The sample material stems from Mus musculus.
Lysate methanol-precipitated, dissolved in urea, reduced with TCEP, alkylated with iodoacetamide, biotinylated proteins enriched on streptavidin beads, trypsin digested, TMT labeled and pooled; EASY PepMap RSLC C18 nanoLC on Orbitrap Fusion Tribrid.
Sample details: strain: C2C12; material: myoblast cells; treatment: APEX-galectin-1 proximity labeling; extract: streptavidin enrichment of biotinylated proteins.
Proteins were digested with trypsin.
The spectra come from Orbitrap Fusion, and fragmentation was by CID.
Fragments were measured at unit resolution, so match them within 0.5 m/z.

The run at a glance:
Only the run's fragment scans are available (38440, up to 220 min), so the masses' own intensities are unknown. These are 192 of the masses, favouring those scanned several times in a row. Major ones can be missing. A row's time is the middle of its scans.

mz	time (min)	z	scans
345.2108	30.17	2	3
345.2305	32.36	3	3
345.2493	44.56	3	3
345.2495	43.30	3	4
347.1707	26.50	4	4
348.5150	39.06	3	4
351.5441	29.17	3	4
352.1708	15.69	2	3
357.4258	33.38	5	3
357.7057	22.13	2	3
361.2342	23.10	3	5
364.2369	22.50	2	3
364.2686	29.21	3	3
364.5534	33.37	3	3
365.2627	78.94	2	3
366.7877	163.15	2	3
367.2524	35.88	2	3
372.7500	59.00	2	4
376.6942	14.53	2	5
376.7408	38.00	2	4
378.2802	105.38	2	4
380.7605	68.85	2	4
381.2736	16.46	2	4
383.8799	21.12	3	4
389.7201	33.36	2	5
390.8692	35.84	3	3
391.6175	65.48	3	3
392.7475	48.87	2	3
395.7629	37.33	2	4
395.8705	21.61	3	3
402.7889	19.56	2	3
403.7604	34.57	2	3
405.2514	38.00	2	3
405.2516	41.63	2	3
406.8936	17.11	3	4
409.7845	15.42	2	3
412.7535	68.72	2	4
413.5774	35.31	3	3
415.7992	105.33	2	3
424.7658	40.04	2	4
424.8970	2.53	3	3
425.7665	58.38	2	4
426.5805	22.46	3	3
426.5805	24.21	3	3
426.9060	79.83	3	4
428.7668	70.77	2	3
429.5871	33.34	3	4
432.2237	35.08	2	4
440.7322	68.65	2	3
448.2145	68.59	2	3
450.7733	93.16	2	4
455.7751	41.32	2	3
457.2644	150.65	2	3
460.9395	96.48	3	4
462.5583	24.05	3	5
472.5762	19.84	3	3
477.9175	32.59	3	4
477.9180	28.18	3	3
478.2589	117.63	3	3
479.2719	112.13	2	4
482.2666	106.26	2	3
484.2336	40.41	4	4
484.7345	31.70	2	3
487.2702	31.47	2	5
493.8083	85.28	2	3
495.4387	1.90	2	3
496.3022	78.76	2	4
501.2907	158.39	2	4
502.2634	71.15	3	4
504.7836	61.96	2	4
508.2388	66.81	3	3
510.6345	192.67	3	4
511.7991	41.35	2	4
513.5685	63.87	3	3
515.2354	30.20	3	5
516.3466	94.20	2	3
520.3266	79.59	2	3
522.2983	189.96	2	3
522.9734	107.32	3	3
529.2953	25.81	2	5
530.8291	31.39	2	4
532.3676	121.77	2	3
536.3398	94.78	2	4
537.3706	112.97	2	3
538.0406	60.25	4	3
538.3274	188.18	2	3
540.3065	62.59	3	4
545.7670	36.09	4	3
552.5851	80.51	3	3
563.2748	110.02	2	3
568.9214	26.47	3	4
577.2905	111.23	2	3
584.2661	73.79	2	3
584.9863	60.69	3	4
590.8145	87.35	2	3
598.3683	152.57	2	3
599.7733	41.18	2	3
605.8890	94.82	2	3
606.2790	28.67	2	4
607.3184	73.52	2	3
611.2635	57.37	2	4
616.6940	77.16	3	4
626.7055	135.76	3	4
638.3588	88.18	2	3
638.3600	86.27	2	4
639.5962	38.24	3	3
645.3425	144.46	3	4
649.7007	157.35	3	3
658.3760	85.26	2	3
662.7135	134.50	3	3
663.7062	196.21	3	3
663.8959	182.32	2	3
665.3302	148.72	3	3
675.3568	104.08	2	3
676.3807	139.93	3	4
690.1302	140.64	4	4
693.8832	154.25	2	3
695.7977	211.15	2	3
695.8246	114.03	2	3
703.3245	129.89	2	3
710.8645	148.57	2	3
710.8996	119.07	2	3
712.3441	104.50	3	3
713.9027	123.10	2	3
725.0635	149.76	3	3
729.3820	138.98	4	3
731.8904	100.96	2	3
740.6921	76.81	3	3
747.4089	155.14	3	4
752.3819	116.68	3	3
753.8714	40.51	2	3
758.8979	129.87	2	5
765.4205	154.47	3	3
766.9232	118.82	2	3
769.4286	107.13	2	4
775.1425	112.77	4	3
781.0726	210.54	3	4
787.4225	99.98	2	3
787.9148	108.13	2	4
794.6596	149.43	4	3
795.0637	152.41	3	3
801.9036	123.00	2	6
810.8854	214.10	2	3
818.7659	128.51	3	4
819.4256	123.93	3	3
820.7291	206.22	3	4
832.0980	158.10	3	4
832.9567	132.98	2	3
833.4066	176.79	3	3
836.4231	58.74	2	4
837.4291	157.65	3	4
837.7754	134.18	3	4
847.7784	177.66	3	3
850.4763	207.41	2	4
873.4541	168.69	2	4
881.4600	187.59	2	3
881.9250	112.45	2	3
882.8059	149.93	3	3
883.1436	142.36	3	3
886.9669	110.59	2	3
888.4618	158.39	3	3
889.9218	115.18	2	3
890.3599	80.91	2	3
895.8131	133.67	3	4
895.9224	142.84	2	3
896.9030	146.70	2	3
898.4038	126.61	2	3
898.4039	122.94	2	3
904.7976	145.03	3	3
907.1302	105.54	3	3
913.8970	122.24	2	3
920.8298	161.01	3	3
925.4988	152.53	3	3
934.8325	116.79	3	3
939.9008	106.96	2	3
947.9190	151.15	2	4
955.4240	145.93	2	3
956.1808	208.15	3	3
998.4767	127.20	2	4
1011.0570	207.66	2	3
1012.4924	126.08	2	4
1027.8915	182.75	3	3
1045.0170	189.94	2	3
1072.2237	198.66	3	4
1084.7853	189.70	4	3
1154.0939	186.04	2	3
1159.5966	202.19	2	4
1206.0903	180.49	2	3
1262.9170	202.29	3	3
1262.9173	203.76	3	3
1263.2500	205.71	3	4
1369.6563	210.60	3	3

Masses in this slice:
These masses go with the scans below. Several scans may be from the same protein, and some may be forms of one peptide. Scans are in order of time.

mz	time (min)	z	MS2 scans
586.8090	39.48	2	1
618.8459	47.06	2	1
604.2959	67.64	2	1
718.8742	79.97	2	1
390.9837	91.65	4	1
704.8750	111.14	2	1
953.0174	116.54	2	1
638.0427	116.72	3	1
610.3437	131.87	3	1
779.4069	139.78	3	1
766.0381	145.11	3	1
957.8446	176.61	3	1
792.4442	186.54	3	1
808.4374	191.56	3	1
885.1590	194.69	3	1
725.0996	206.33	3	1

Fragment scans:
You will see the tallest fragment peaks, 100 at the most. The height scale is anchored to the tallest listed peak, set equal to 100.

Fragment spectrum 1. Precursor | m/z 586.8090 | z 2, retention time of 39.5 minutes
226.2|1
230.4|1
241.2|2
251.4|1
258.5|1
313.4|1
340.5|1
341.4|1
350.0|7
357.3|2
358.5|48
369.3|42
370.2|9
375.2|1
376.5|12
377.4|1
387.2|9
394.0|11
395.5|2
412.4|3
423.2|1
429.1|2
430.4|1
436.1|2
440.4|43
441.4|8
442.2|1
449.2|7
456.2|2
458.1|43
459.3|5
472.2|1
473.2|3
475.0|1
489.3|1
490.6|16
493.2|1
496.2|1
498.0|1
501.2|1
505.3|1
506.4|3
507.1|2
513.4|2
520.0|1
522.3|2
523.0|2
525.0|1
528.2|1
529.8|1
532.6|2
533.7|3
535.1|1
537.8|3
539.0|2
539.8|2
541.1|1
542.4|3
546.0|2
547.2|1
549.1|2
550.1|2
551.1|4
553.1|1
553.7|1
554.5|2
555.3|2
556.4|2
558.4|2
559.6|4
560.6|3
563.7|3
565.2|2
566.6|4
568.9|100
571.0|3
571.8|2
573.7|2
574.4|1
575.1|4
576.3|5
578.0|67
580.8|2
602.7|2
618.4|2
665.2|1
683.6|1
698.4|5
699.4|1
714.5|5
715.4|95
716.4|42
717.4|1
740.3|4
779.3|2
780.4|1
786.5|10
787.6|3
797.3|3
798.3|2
ID: EEQAPQNK[TMT6plex]
ID confidence: confident
From: L-lactate dehydrogenase A chain (Ldha, P06151)
Fragment matches: {"358.5": "y4++", "369.3": "b3-H2O+", "376.5": "y1+", "377.4": "y1+ isotope", "387.2": "b3+", "394.0": "y5++", "458.1": "b4+ or y6++", "490.6": "y2+", "578.0": "parent-H2O++", "618.4": "y3+", "698.4": "y4-NH3+", "699.4": "y4-NH3+ isotope", "715.4": "y4+", "716.4": "y4+ isotope", "786.5": "y5+", "787.6": "y5+ isotope", "797.3": "b7+", "798.3": "b7+ isotope"}

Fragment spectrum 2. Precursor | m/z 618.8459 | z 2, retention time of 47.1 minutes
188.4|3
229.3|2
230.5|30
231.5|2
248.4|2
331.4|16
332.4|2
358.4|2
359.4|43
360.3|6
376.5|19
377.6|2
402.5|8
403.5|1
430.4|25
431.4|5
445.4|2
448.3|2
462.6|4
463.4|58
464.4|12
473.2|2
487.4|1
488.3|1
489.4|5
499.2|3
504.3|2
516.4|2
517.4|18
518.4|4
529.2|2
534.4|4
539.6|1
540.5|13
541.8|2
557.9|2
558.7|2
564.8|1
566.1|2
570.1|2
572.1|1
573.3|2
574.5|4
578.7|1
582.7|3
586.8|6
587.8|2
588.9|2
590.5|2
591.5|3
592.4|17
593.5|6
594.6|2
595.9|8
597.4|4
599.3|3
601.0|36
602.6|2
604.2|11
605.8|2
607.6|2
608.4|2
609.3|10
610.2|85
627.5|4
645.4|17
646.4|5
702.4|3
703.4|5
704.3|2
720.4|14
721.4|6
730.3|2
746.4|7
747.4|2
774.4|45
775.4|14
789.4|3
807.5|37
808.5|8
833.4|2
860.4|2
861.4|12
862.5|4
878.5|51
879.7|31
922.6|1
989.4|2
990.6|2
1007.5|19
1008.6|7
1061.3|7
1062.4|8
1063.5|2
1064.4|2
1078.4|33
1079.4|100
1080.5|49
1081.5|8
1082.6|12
ID: [TMT6plex]-EASQESK[TMT6plex]
ID confidence: confident
From: Neuropilin-2 (Nrp2, O35375)
Fragment matches: {"331.4": "a1+", "359.4": "b1+", "360.3": "b1+ isotope", "376.5": "y1+", "377.6": "y1+ isotope", "402.5": "a2+", "430.4": "b2+", "431.4": "b2+ isotope", "445.4": "y2-H2O+", "463.4": "y2+", "464.4": "y2+ isotope", "489.4": "a3+", "499.2": "b3-H2O+", "517.4": "b3+", "518.4": "b3+ isotope", "574.5": "y3-H2O+", "592.4": "y3+", "593.5": "y3+ isotope", "610.2": "parent-H2O++", "627.5": "b4-H2O+", "645.4": "b4+", "646.4": "b4+ isotope", "702.4": "y4-H2O+", "703.4": "y4-NH3+", "704.3": "y4-NH3+ isotope", "720.4": "y4+", "721.4": "y4+ isotope", "746.4": "a5+", "774.4": "b5+", "775.4": "b5+ isotope", "789.4": "y5-H2O+", "807.5": "y5+", "808.5": "y5+ isotope", "861.4": "b6+", "862.5": "b6+ isotope", "878.5": "y6+", "879.7": "y6+ isotope"}

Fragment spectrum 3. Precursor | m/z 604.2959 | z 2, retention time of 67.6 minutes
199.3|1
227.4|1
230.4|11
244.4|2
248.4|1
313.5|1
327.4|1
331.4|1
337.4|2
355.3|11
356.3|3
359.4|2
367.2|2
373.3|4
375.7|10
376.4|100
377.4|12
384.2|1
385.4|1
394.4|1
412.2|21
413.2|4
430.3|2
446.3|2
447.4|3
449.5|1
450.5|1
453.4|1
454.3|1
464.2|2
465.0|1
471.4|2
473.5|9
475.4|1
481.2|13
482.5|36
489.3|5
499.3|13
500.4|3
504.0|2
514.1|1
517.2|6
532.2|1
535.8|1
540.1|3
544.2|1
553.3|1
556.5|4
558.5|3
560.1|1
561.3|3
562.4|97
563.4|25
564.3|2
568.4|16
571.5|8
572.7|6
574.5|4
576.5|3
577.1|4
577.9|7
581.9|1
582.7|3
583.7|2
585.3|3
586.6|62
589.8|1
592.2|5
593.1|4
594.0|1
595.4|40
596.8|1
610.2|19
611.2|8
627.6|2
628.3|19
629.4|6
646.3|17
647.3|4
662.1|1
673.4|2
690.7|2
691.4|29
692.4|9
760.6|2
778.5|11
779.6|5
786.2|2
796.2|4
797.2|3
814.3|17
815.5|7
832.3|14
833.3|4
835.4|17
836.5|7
ID: EDQGSEWK[TMT6plex]
ID confidence: confident
From: Neuropilin-2 (Nrp2, O35375)
Fragment matches: {"355.3": "b3-H2O+", "356.3": "b3-H2O+ isotope", "373.3": "b3+", "376.4": "y1+", "377.4": "y1+ isotope", "412.2": "b4-H2O+", "430.3": "b4+", "482.5": "y6++", "499.3": "b5-H2O+", "500.4": "b5-H2O+ isotope", "517.2": "b5+", "562.4": "y2+", "563.4": "y2+ isotope", "595.4": "parent-H2O++", "628.3": "b6-H2O+", "629.4": "b6-H2O+ isotope", "646.3": "b6+", "647.3": "b6+ isotope", "691.4": "y3+", "692.4": "y3+ isotope", "778.5": "y4+", "779.6": "y4+ isotope", "814.3": "b7-H2O+", "815.5": "b7-H2O+ isotope", "832.3": "b7+", "833.3": "b7+ isotope", "835.4": "y5+", "836.5": "y5+ isotope"}

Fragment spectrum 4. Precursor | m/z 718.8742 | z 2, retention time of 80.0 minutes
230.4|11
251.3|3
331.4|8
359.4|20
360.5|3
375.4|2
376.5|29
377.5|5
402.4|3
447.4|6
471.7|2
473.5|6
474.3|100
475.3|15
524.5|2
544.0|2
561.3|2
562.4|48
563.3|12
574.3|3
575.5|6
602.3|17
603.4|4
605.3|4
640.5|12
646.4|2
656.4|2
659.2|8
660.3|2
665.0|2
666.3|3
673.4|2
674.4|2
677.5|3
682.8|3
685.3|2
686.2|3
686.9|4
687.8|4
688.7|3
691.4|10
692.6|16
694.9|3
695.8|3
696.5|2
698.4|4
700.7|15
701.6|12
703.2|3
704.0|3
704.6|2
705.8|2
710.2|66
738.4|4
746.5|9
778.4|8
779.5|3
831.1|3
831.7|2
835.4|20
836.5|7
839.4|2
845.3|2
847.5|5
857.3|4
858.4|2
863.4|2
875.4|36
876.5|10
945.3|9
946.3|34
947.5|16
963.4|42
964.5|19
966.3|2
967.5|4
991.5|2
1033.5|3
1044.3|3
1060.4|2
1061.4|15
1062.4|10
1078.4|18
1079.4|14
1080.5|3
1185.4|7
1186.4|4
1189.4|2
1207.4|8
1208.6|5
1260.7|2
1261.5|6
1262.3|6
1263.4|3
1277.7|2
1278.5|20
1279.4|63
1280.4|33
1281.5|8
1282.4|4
Against scan 3, this peptide measures about 229.16 Da heavier. Recurring here: that scan's y1+, y2+, y3+, y4+ and y5+. Moved by the same mass: scan 3's b3+ to 602.3, b4+ to 659.2, b5+ to 746.5, b6+ to 875.4, b7+ to 1061.4.
ID: [TMT6plex]-EDQGSEWK[TMT6plex]
ID confidence: confident
From: Neuropilin-2 (Nrp2, O35375)
Fragment matches: {"359.4": "b1+ or y1-NH3+", "376.5": "y1+", "377.5": "y1+ isotope", "474.3": "b2+", "475.3": "b2+ isotope", "562.4": "y2+", "563.3": "y2+ isotope", "574.3": "a3+", "602.3": "b3+", "603.4": "b3+ isotope", "659.2": "b4+", "660.3": "b4+ isotope", "673.4": "y3-H2O+", "691.4": "y3+", "710.2": "parent-H2O++", "746.5": "b5+", "778.4": "y4+", "779.5": "y4+ isotope", "835.4": "y5+", "836.5": "y5+ isotope", "875.4": "b6+", "876.5": "b6+ isotope", "963.4": "y6+", "964.5": "y6+ isotope", "1061.4": "b7+", "1062.4": "b7+ isotope", "1078.4": "y7+", "1079.4": "y7+ isotope"}

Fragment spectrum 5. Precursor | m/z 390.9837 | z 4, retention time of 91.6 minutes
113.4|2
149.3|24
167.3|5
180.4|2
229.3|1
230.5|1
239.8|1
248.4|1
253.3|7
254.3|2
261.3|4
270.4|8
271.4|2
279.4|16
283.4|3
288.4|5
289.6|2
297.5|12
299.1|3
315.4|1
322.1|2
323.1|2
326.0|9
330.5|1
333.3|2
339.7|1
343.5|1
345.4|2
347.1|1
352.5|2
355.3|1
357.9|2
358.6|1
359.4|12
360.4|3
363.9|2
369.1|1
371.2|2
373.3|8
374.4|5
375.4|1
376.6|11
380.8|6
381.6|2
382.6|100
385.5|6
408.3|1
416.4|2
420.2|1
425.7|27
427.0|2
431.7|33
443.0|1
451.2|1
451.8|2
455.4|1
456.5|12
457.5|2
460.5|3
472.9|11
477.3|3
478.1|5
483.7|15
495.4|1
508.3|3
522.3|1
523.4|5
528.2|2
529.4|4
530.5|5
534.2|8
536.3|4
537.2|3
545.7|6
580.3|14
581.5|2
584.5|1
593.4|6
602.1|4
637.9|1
ID: IRPQTWHLGIALR
ID confidence: probable
From: Neuropilin-2 (Nrp2, O35375)
Fragment matches: {"270.4": "b2+ or y2-H2O+", "359.4": "y3+", "360.4": "y3+ isotope", "382.6": "b6-H2O++", "431.7": "y11+++", "483.7": "y8++ or y12+++", "529.4": "y5+"}

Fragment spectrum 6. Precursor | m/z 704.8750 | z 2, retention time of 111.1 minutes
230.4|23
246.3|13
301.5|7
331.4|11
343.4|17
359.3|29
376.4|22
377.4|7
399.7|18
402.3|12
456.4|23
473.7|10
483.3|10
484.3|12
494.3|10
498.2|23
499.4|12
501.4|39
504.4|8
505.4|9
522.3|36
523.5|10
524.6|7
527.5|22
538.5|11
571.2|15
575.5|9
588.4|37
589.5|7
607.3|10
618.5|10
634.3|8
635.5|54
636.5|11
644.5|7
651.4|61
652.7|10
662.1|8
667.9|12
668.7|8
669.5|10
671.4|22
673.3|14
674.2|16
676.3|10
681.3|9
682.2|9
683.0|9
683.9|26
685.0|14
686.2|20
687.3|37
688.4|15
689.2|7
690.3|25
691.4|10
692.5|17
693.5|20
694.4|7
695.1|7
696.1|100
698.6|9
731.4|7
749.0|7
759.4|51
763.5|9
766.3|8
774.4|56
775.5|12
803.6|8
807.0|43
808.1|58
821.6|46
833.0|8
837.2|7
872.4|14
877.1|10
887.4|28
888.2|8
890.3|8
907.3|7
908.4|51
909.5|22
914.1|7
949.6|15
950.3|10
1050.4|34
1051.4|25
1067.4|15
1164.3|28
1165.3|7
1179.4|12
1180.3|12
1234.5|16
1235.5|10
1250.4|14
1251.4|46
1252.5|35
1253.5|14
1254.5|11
ID: [TMT6plex]-EYLWSPSAAR
ID confidence: confident
From: Neuropilin-2 (Nrp2, O35375)
Fragment matches: {"246.3": "y2+", "331.4": "a1+", "359.3": "b1+", "484.3": "y5-NH3+", "494.3": "a2+", "501.4": "y5+", "504.4": "b2-H2O+", "522.3": "b2+", "523.5": "b2+ isotope", "588.4": "y6+", "589.5": "y6+ isotope", "635.5": "b3+", "636.5": "b3+ isotope", "696.1": "parent-H2O++", "774.4": "y7+", "775.5": "y7+ isotope", "803.6": "b4-H2O+", "821.6": "b4+", "908.4": "b5+", "909.5": "b5+ isotope", "1050.4": "y9+", "1051.4": "y9+ isotope"}

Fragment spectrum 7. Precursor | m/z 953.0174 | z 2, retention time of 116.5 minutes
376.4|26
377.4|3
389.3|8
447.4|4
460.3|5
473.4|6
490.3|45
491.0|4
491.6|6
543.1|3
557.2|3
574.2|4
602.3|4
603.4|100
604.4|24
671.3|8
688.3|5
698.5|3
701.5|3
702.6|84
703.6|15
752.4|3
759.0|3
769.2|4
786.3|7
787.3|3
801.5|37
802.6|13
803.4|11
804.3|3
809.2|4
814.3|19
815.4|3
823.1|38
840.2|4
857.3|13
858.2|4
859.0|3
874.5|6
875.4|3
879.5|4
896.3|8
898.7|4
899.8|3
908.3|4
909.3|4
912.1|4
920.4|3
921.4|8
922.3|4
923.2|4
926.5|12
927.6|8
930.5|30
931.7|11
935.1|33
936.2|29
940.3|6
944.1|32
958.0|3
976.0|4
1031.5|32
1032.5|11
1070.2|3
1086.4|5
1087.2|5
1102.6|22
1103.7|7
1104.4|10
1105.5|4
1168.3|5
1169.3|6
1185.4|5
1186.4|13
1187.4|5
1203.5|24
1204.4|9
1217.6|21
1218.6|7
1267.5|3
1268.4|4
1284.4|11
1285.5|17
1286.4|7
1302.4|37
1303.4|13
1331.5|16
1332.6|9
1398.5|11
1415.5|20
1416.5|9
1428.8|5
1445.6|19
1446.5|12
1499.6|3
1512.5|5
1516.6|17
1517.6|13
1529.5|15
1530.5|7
ID: IFQANNDATEVVLNK[TMT6plex]
ID confidence: confident
From: Neuropilin-2 (Nrp2, O35375)
Fragment matches: {"376.4": "y1+", "377.4": "y1+ isotope", "389.3": "b3+", "460.3": "b4+", "490.3": "y2+", "557.2": "b5-NH3+", "574.2": "b5+", "603.4": "y3+", "604.4": "y3+ isotope", "671.3": "b6-NH3+", "688.3": "b6+", "702.6": "y4+", "703.6": "y4+ isotope", "786.3": "b7-NH3+", "787.3": "b7-NH3+ isotope", "801.5": "y5+", "802.6": "y5+ isotope", "823.1": "y13++", "857.3": "b8-NH3+", "858.2": "b8-NH3+ isotope", "874.5": "b8+", "875.4": "b8+ isotope", "896.3": "y14++", "930.5": "y6+", "931.7": "y6+ isotope", "944.1": "parent-H2O++", "1031.5": "y7+", "1032.5": "y7+ isotope", "1086.4": "b10-H2O+", "1102.6": "y8+", "1103.7": "y8+ isotope", "1104.4": "b10+", "1105.5": "b10+ isotope", "1185.4": "b11-H2O+", "1186.4": "b11-NH3+", "1187.4": "b11-NH3+ isotope", "1203.5": "b11+", "1204.4": "b11+ isotope", "1217.6": "y9+", "1218.6": "y9+ isotope", "1284.4": "b12-H2O+", "1285.5": "b12-NH3+", "1286.4": "b12-NH3+ isotope", "1302.4": "b12+", "1303.4": "b12+ isotope", "1331.5": "y10+", "1332.6": "y10+ isotope", "1398.5": "b13-NH3+", "1415.5": "b13+", "1416.5": "b13+ isotope", "1445.6": "y11+", "1446.5": "y11+ isotope", "1516.6": "y12+", "1517.6": "y12+ isotope", "1529.5": "b14+", "1530.5": "b14+ isotope"}

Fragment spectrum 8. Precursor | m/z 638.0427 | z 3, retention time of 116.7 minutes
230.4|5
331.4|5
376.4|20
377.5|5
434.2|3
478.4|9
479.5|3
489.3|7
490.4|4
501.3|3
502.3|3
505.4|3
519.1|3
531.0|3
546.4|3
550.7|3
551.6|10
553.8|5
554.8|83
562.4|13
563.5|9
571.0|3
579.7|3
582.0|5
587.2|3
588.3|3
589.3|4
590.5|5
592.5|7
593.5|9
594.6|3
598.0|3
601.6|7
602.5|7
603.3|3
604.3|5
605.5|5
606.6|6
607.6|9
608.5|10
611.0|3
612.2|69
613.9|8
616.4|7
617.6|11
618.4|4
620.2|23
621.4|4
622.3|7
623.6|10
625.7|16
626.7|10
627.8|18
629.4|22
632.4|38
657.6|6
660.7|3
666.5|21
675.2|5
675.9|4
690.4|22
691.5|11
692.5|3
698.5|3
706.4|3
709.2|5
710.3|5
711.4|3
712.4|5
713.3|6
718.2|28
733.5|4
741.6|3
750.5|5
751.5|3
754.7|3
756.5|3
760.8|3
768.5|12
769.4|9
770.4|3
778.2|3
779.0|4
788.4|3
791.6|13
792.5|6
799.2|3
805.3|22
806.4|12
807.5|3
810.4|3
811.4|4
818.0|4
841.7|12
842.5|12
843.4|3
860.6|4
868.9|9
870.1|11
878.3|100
ID: [TMT6plex]-TFPDDK[TMT6plex]NFLK[TMT6plex]
ID confidence: confident
From: Neuropilin-2 (Nrp2, O35375)
Fragment matches: {"376.4": "y1+", "377.5": "y1+ isotope", "478.4": "b2+", "479.5": "b2+ isotope", "489.3": "y2+", "554.8": "y5++", "612.2": "y6++", "632.4": "parent-H2O+++", "690.4": "b4+", "691.5": "b4+ isotope", "718.2": "y8++", "750.5": "y4+", "791.6": "y9++", "805.3": "b5+", "806.4": "b5+ isotope"}

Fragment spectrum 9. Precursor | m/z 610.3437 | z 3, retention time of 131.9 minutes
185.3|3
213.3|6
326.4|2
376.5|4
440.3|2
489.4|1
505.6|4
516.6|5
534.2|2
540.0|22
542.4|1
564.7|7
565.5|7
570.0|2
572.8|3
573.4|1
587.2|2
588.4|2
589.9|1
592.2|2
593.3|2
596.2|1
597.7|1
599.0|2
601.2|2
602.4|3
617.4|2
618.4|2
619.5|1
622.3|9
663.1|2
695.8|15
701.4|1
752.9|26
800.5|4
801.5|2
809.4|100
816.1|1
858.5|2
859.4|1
ID: IVLNFNPHFEIEK[TMT6plex]
ID confidence: confident
From: Neuropilin-2 (Nrp2, O35375)
Fragment matches: {"185.3": "a2+", "213.3": "b2+", "376.5": "y1+", "505.6": "y2+", "516.6": "y6++", "540.0": "y11+++", "572.8": "y12+++", "618.4": "y3+", "622.3": "y8++", "695.8": "y9++", "752.9": "y10++", "809.4": "y11++"}

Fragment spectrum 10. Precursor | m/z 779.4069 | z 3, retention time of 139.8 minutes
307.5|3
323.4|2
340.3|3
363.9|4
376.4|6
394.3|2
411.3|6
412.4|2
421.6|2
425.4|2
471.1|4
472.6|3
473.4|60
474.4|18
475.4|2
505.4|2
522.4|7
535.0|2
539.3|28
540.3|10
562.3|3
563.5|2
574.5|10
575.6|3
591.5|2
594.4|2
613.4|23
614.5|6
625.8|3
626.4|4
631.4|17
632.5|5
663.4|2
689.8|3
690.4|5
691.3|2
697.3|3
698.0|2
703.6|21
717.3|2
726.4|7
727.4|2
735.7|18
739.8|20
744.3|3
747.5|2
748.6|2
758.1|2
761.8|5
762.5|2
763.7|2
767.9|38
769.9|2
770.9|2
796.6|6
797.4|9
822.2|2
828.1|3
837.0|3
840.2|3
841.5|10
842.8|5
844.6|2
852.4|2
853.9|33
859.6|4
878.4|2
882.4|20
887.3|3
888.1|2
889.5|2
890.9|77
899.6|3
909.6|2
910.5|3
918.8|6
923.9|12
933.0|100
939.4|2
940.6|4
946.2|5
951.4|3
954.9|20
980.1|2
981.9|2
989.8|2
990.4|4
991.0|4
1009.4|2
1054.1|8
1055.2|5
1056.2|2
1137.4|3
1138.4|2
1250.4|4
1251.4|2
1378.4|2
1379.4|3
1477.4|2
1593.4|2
ID: NPQAQPGEEWLQVDLGTPK[TMT6plex]
ID confidence: confident
From: Neuropilin-2 (Nrp2, O35375)
Fragment matches: {"340.3": "b3+", "376.4": "y1+", "394.3": "b4-NH3+", "411.3": "b4+", "412.4": "b4+ isotope", "473.4": "y2+", "474.4": "y2+ isotope", "522.4": "b5-NH3+", "539.3": "b5+", "540.3": "b5+ isotope", "574.5": "y3+", "575.6": "y3+ isotope", "613.4": "y4-H2O+", "631.4": "y4+", "632.5": "y4+ isotope", "739.8": "b13++", "758.1": "y11++", "841.5": "y6-H2O+", "853.9": "b15++", "859.6": "y6+", "882.4": "b16++", "899.6": "y14++", "923.9": "b17-H2O++ or b17-NH3++", "951.4": "b9+", "954.9": "y15-H2O++ or y15-NH3++"}

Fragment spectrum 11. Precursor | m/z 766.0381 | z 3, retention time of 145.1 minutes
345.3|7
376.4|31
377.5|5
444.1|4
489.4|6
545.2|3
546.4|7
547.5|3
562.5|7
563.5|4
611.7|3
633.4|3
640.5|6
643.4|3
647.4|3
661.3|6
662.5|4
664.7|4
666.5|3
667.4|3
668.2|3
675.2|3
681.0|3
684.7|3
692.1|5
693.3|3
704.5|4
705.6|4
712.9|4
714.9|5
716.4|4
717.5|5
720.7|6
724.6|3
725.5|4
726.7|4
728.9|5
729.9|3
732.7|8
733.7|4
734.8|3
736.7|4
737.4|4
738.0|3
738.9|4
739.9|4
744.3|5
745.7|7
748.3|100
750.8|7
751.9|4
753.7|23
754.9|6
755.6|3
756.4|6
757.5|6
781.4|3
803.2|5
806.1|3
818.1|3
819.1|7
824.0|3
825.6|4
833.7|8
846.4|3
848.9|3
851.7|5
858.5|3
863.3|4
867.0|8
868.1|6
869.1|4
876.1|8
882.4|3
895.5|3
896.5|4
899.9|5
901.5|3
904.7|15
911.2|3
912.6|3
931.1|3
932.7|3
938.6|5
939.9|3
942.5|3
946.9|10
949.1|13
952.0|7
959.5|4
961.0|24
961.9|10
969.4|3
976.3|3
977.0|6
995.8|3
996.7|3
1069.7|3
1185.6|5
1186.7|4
ID: SC[Carbamidomethyl]TTLENYNFELYDGLK[TMT6plex]
ID confidence: probable
From: Neuropilin-2 (Nrp2, O35375)
Fragment matches: {"376.4": "y1+", "377.5": "y1+ isotope", "489.4": "y2+", "546.4": "y3+", "547.5": "y3+ isotope", "876.1": "b14++", "904.7": "b15++", "961.0": "b16++", "969.4": "b8+"}

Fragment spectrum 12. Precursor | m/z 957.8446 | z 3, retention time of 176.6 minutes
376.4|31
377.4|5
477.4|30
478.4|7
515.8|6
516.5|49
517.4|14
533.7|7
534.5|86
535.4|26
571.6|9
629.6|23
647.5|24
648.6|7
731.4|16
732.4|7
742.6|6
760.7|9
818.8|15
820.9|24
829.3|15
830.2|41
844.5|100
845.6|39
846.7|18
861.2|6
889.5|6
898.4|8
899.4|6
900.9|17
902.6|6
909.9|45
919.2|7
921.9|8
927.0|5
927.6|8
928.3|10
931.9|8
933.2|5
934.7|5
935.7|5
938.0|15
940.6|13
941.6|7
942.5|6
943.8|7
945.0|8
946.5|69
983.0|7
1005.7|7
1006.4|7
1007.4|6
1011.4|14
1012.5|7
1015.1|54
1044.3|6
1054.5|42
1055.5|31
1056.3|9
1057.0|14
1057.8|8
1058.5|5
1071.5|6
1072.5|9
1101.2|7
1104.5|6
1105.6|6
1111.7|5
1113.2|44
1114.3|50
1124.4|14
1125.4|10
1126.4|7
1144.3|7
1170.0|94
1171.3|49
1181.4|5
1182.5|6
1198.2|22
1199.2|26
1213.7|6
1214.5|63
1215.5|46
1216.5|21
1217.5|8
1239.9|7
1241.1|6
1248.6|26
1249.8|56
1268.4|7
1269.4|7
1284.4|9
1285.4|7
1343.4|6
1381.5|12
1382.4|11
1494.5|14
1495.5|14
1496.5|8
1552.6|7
ID: [TMT6plex]-NNLC[Carbamidomethyl]LPIC[Carbamidomethyl]PPNIESMEILGTK[TMT6plex]
ID confidence: confident
From: Lymphocyte antigen 6A-2/6E-1 (Ly6a, P05533)
Fragment matches: {"376.4": "y1+", "377.4": "y1+ isotope", "477.4": "y2+", "478.4": "y2+ isotope", "534.5": "y3+", "535.4": "y3+ isotope", "571.6": "b3+", "647.5": "y4+", "648.6": "y4+ isotope", "731.4": "b4+", "742.6": "y5-H2O+", "760.7": "y5+", "818.8": "b12++", "844.5": "b5+", "845.6": "b5+ isotope", "909.9": "y14++", "1054.5": "b7+", "1055.5": "b7+ isotope", "1057.0": "b16++", "1113.2": "b17++", "1170.0": "b18++", "1198.2": "b19++", "1214.5": "b8+", "1215.5": "b8+ isotope", "1248.6": "b20++"}

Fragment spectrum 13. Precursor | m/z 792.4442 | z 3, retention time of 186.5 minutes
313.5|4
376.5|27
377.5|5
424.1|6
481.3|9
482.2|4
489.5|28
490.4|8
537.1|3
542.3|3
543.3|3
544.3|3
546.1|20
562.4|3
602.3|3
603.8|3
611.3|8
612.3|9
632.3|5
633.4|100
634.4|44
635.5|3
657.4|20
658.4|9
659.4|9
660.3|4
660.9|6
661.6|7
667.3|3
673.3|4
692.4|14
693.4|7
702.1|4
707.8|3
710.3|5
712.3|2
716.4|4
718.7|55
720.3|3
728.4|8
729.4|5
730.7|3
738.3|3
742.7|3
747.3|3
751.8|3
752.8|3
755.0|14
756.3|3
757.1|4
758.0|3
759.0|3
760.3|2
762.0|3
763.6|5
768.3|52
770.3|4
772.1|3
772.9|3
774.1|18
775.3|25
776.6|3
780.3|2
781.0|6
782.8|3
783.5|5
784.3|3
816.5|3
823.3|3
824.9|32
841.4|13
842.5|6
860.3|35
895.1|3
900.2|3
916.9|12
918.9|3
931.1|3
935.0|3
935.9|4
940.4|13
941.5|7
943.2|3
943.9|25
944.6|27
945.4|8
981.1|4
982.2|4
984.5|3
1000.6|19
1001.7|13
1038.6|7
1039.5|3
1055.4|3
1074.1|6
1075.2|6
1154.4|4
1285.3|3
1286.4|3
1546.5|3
ID: DLADELALVDVMEDK[TMT6plex]LK[TMT6plex]
ID confidence: confident
From: L-lactate dehydrogenase A chain (Ldha, P06151)
Fragment matches: {"376.5": "y1+", "377.5": "y1+ isotope", "481.3": "y4++", "489.5": "y2+", "490.4": "y2+ isotope", "544.3": "b5+", "546.1": "y5++", "657.4": "b6+", "658.4": "b6+ isotope", "718.7": "y8++", "728.4": "b7+", "729.4": "b7+ isotope", "768.3": "y9++", "824.9": "y10++", "841.4": "b8+", "842.5": "b8+ isotope", "860.3": "y11++", "916.9": "y12++", "940.4": "b9+", "941.5": "b9+ isotope", "943.9": "b15++ or y4-H2O+", "981.1": "y13++", "1000.6": "b16++", "1074.1": "y15++"}

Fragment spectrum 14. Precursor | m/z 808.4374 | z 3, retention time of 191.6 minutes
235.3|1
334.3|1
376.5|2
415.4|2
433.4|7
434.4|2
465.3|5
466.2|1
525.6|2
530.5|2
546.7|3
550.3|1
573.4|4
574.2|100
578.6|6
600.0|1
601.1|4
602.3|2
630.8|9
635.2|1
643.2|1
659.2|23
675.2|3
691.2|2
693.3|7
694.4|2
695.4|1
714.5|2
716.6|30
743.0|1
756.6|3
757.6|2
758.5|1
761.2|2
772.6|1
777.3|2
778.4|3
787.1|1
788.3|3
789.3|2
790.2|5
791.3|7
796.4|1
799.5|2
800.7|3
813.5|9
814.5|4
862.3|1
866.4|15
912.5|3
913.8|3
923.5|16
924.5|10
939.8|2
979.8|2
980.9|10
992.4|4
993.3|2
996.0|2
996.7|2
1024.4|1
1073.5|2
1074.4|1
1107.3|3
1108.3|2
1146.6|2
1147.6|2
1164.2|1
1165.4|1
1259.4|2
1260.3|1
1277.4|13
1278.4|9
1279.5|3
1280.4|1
ID: YDWLDIWDGIPHVGPLIGK[TMT6plex]
ID confidence: confident
From: Neuropilin-2 (Nrp2, O35375)
Fragment matches: {"433.4": "y2+", "434.4": "y2+ isotope", "465.3": "b3+", "466.2": "b3+ isotope", "525.6": "y8++", "574.2": "y9++", "659.2": "y11++ or y4+", "675.2": "b5-H2O+", "693.3": "b5+", "694.4": "b5+ isotope", "716.6": "y12++", "778.4": "a6+", "813.5": "y6+", "814.5": "y6+ isotope", "866.4": "y14++", "912.5": "y7+", "923.5": "y15++", "992.4": "b7+", "993.3": "b7+ isotope", "996.0": "b17++", "1107.3": "b8+", "1108.3": "b8+ isotope", "1277.4": "b10+", "1278.4": "b10+ isotope"}

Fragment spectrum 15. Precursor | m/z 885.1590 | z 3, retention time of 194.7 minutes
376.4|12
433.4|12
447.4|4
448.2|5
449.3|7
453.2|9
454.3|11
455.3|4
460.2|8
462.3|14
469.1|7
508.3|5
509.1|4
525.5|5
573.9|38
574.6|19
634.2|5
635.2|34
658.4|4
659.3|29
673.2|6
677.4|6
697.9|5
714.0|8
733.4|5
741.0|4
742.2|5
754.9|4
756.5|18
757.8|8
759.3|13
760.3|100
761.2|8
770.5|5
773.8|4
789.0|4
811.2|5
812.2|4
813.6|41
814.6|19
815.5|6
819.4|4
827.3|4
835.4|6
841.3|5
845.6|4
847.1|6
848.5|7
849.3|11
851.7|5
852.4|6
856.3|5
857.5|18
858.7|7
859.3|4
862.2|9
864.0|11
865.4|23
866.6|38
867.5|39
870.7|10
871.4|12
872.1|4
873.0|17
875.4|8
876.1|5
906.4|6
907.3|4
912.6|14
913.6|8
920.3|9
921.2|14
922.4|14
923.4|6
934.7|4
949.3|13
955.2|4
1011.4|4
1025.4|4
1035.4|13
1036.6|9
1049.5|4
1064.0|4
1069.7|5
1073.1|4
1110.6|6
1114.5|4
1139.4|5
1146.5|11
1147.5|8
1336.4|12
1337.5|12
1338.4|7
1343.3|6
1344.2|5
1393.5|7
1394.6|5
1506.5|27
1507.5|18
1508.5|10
ID: [TMT6plex]-YDWLDIWDGIPHVGPLIGK[TMT6plex] selected as M+1
ID confidence: confident
From: Neuropilin-2 (Nrp2, O35375)
Fragment matches: {"376.4": "y1+", "433.4": "y2+", "508.3": "b2+", "573.9": "y9++", "659.3": "y4+", "756.5": "y5+", "813.6": "y6+", "814.6": "y6+ isotope", "871.4": "b12++", "912.6": "y7+", "913.6": "y7+ isotope", "920.3": "b13++", "949.3": "b14++", "1035.4": "b6+", "1049.5": "y8+", "1073.1": "y17++", "1110.6": "b17++", "1146.5": "y9+", "1147.5": "y9+ isotope", "1336.4": "b8+", "1337.5": "b8+ isotope", "1393.5": "b9+", "1394.6": "b9+ isotope", "1506.5": "b10+", "1507.5": "b10+ isotope"}

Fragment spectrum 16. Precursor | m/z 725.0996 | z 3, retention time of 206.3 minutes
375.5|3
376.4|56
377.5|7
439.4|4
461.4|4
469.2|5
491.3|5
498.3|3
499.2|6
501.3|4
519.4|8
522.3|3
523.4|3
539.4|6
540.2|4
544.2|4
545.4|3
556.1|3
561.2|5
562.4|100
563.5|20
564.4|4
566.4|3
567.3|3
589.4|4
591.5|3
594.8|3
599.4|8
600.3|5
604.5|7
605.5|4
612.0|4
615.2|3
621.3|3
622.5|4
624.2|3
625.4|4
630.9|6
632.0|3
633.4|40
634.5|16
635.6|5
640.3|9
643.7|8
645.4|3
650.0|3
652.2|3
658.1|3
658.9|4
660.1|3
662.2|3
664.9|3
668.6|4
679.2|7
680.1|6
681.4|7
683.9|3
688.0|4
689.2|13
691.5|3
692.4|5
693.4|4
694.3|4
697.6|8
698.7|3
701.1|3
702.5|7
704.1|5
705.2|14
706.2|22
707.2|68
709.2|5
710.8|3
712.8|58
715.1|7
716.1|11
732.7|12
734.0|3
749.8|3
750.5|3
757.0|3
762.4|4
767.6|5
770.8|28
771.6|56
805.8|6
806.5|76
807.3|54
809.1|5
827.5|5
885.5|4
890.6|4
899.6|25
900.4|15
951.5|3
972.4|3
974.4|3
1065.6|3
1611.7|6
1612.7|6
ID: LLIVSNPVDILTYVAWK[TMT6plex]
ID confidence: confident
From: L-lactate dehydrogenase A chain (Ldha, P06151)
Fragment matches: {"376.4": "y1+", "377.5": "y1+ isotope", "439.4": "b4+", "562.4": "y2+", "563.5": "y2+ isotope", "612.0": "y8++", "622.5": "b6-H2O+", "633.4": "y3+", "634.5": "y3+ isotope", "640.3": "b6+ or b12++", "712.8": "b13-H2O++", "732.7": "y4+", "767.6": "y11++", "770.8": "b14++", "806.5": "b15++", "899.6": "b16++", "951.5": "b9+"}

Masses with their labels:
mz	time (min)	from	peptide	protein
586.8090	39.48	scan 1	EEQAPQNK[TMT6plex]	Ldha
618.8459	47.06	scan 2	[TMT6plex]-EASQESK[TMT6plex]	Nrp2
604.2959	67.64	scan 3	EDQGSEWK[TMT6plex]	Nrp2
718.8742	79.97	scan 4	[TMT6plex]-EDQGSEWK[TMT6plex]	Nrp2
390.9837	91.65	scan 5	IRPQTWHLGIALR	Nrp2
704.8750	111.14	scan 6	[TMT6plex]-EYLWSPSAAR	Nrp2
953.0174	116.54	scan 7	IFQANNDATEVVLNK[TMT6plex]	Nrp2
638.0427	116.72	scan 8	[TMT6plex]-TFPDDK[TMT6plex]NFLK[TMT6plex]	Nrp2
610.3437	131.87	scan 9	IVLNFNPHFEIEK[TMT6plex]	Nrp2
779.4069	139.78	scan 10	NPQAQPGEEWLQVDLGTPK[TMT6plex]	Nrp2
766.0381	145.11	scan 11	SC[Carbamidomethyl]TTLENYNFELYDGLK[TMT6plex]	Nrp2
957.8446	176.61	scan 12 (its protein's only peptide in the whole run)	[TMT6plex]-NNLC[Carbamidomethyl]LPIC[Carbamidomethyl]PPNIESMEILGTK[TMT6plex]	Ly6a (rests on one peptide)
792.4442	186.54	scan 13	DLADELALVDVMEDK[TMT6plex]LK[TMT6plex]	Ldha
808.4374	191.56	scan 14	YDWLDIWDGIPHVGPLIGK[TMT6plex]	Nrp2
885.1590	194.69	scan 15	[TMT6plex]-YDWLDIWDGIPHVGPLIGK[TMT6plex] selected as M+1	Nrp2
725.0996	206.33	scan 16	LLIVSNPVDILTYVAWK[TMT6plex]	Ldha

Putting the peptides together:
- Scans 1, 13 and 16: 3 peptides of L-lactate dehydrogenase A chain (Ldha, P06151). These scans cover residues 15-22, 43-59 and 133-149 of its 332 residues.
- Scans 2, 3, 4, 5, 6, 7, 8, 9, 10, 11, 14 and 15: 10 peptides of Neuropilin-2 (Nrp2, O35375). These scans cover residues 68-80, 210-228, 383-397, 409-421, 457-466, 478-496, 679-688, 735-741, 748-755 and 901-917 of its 931 residues.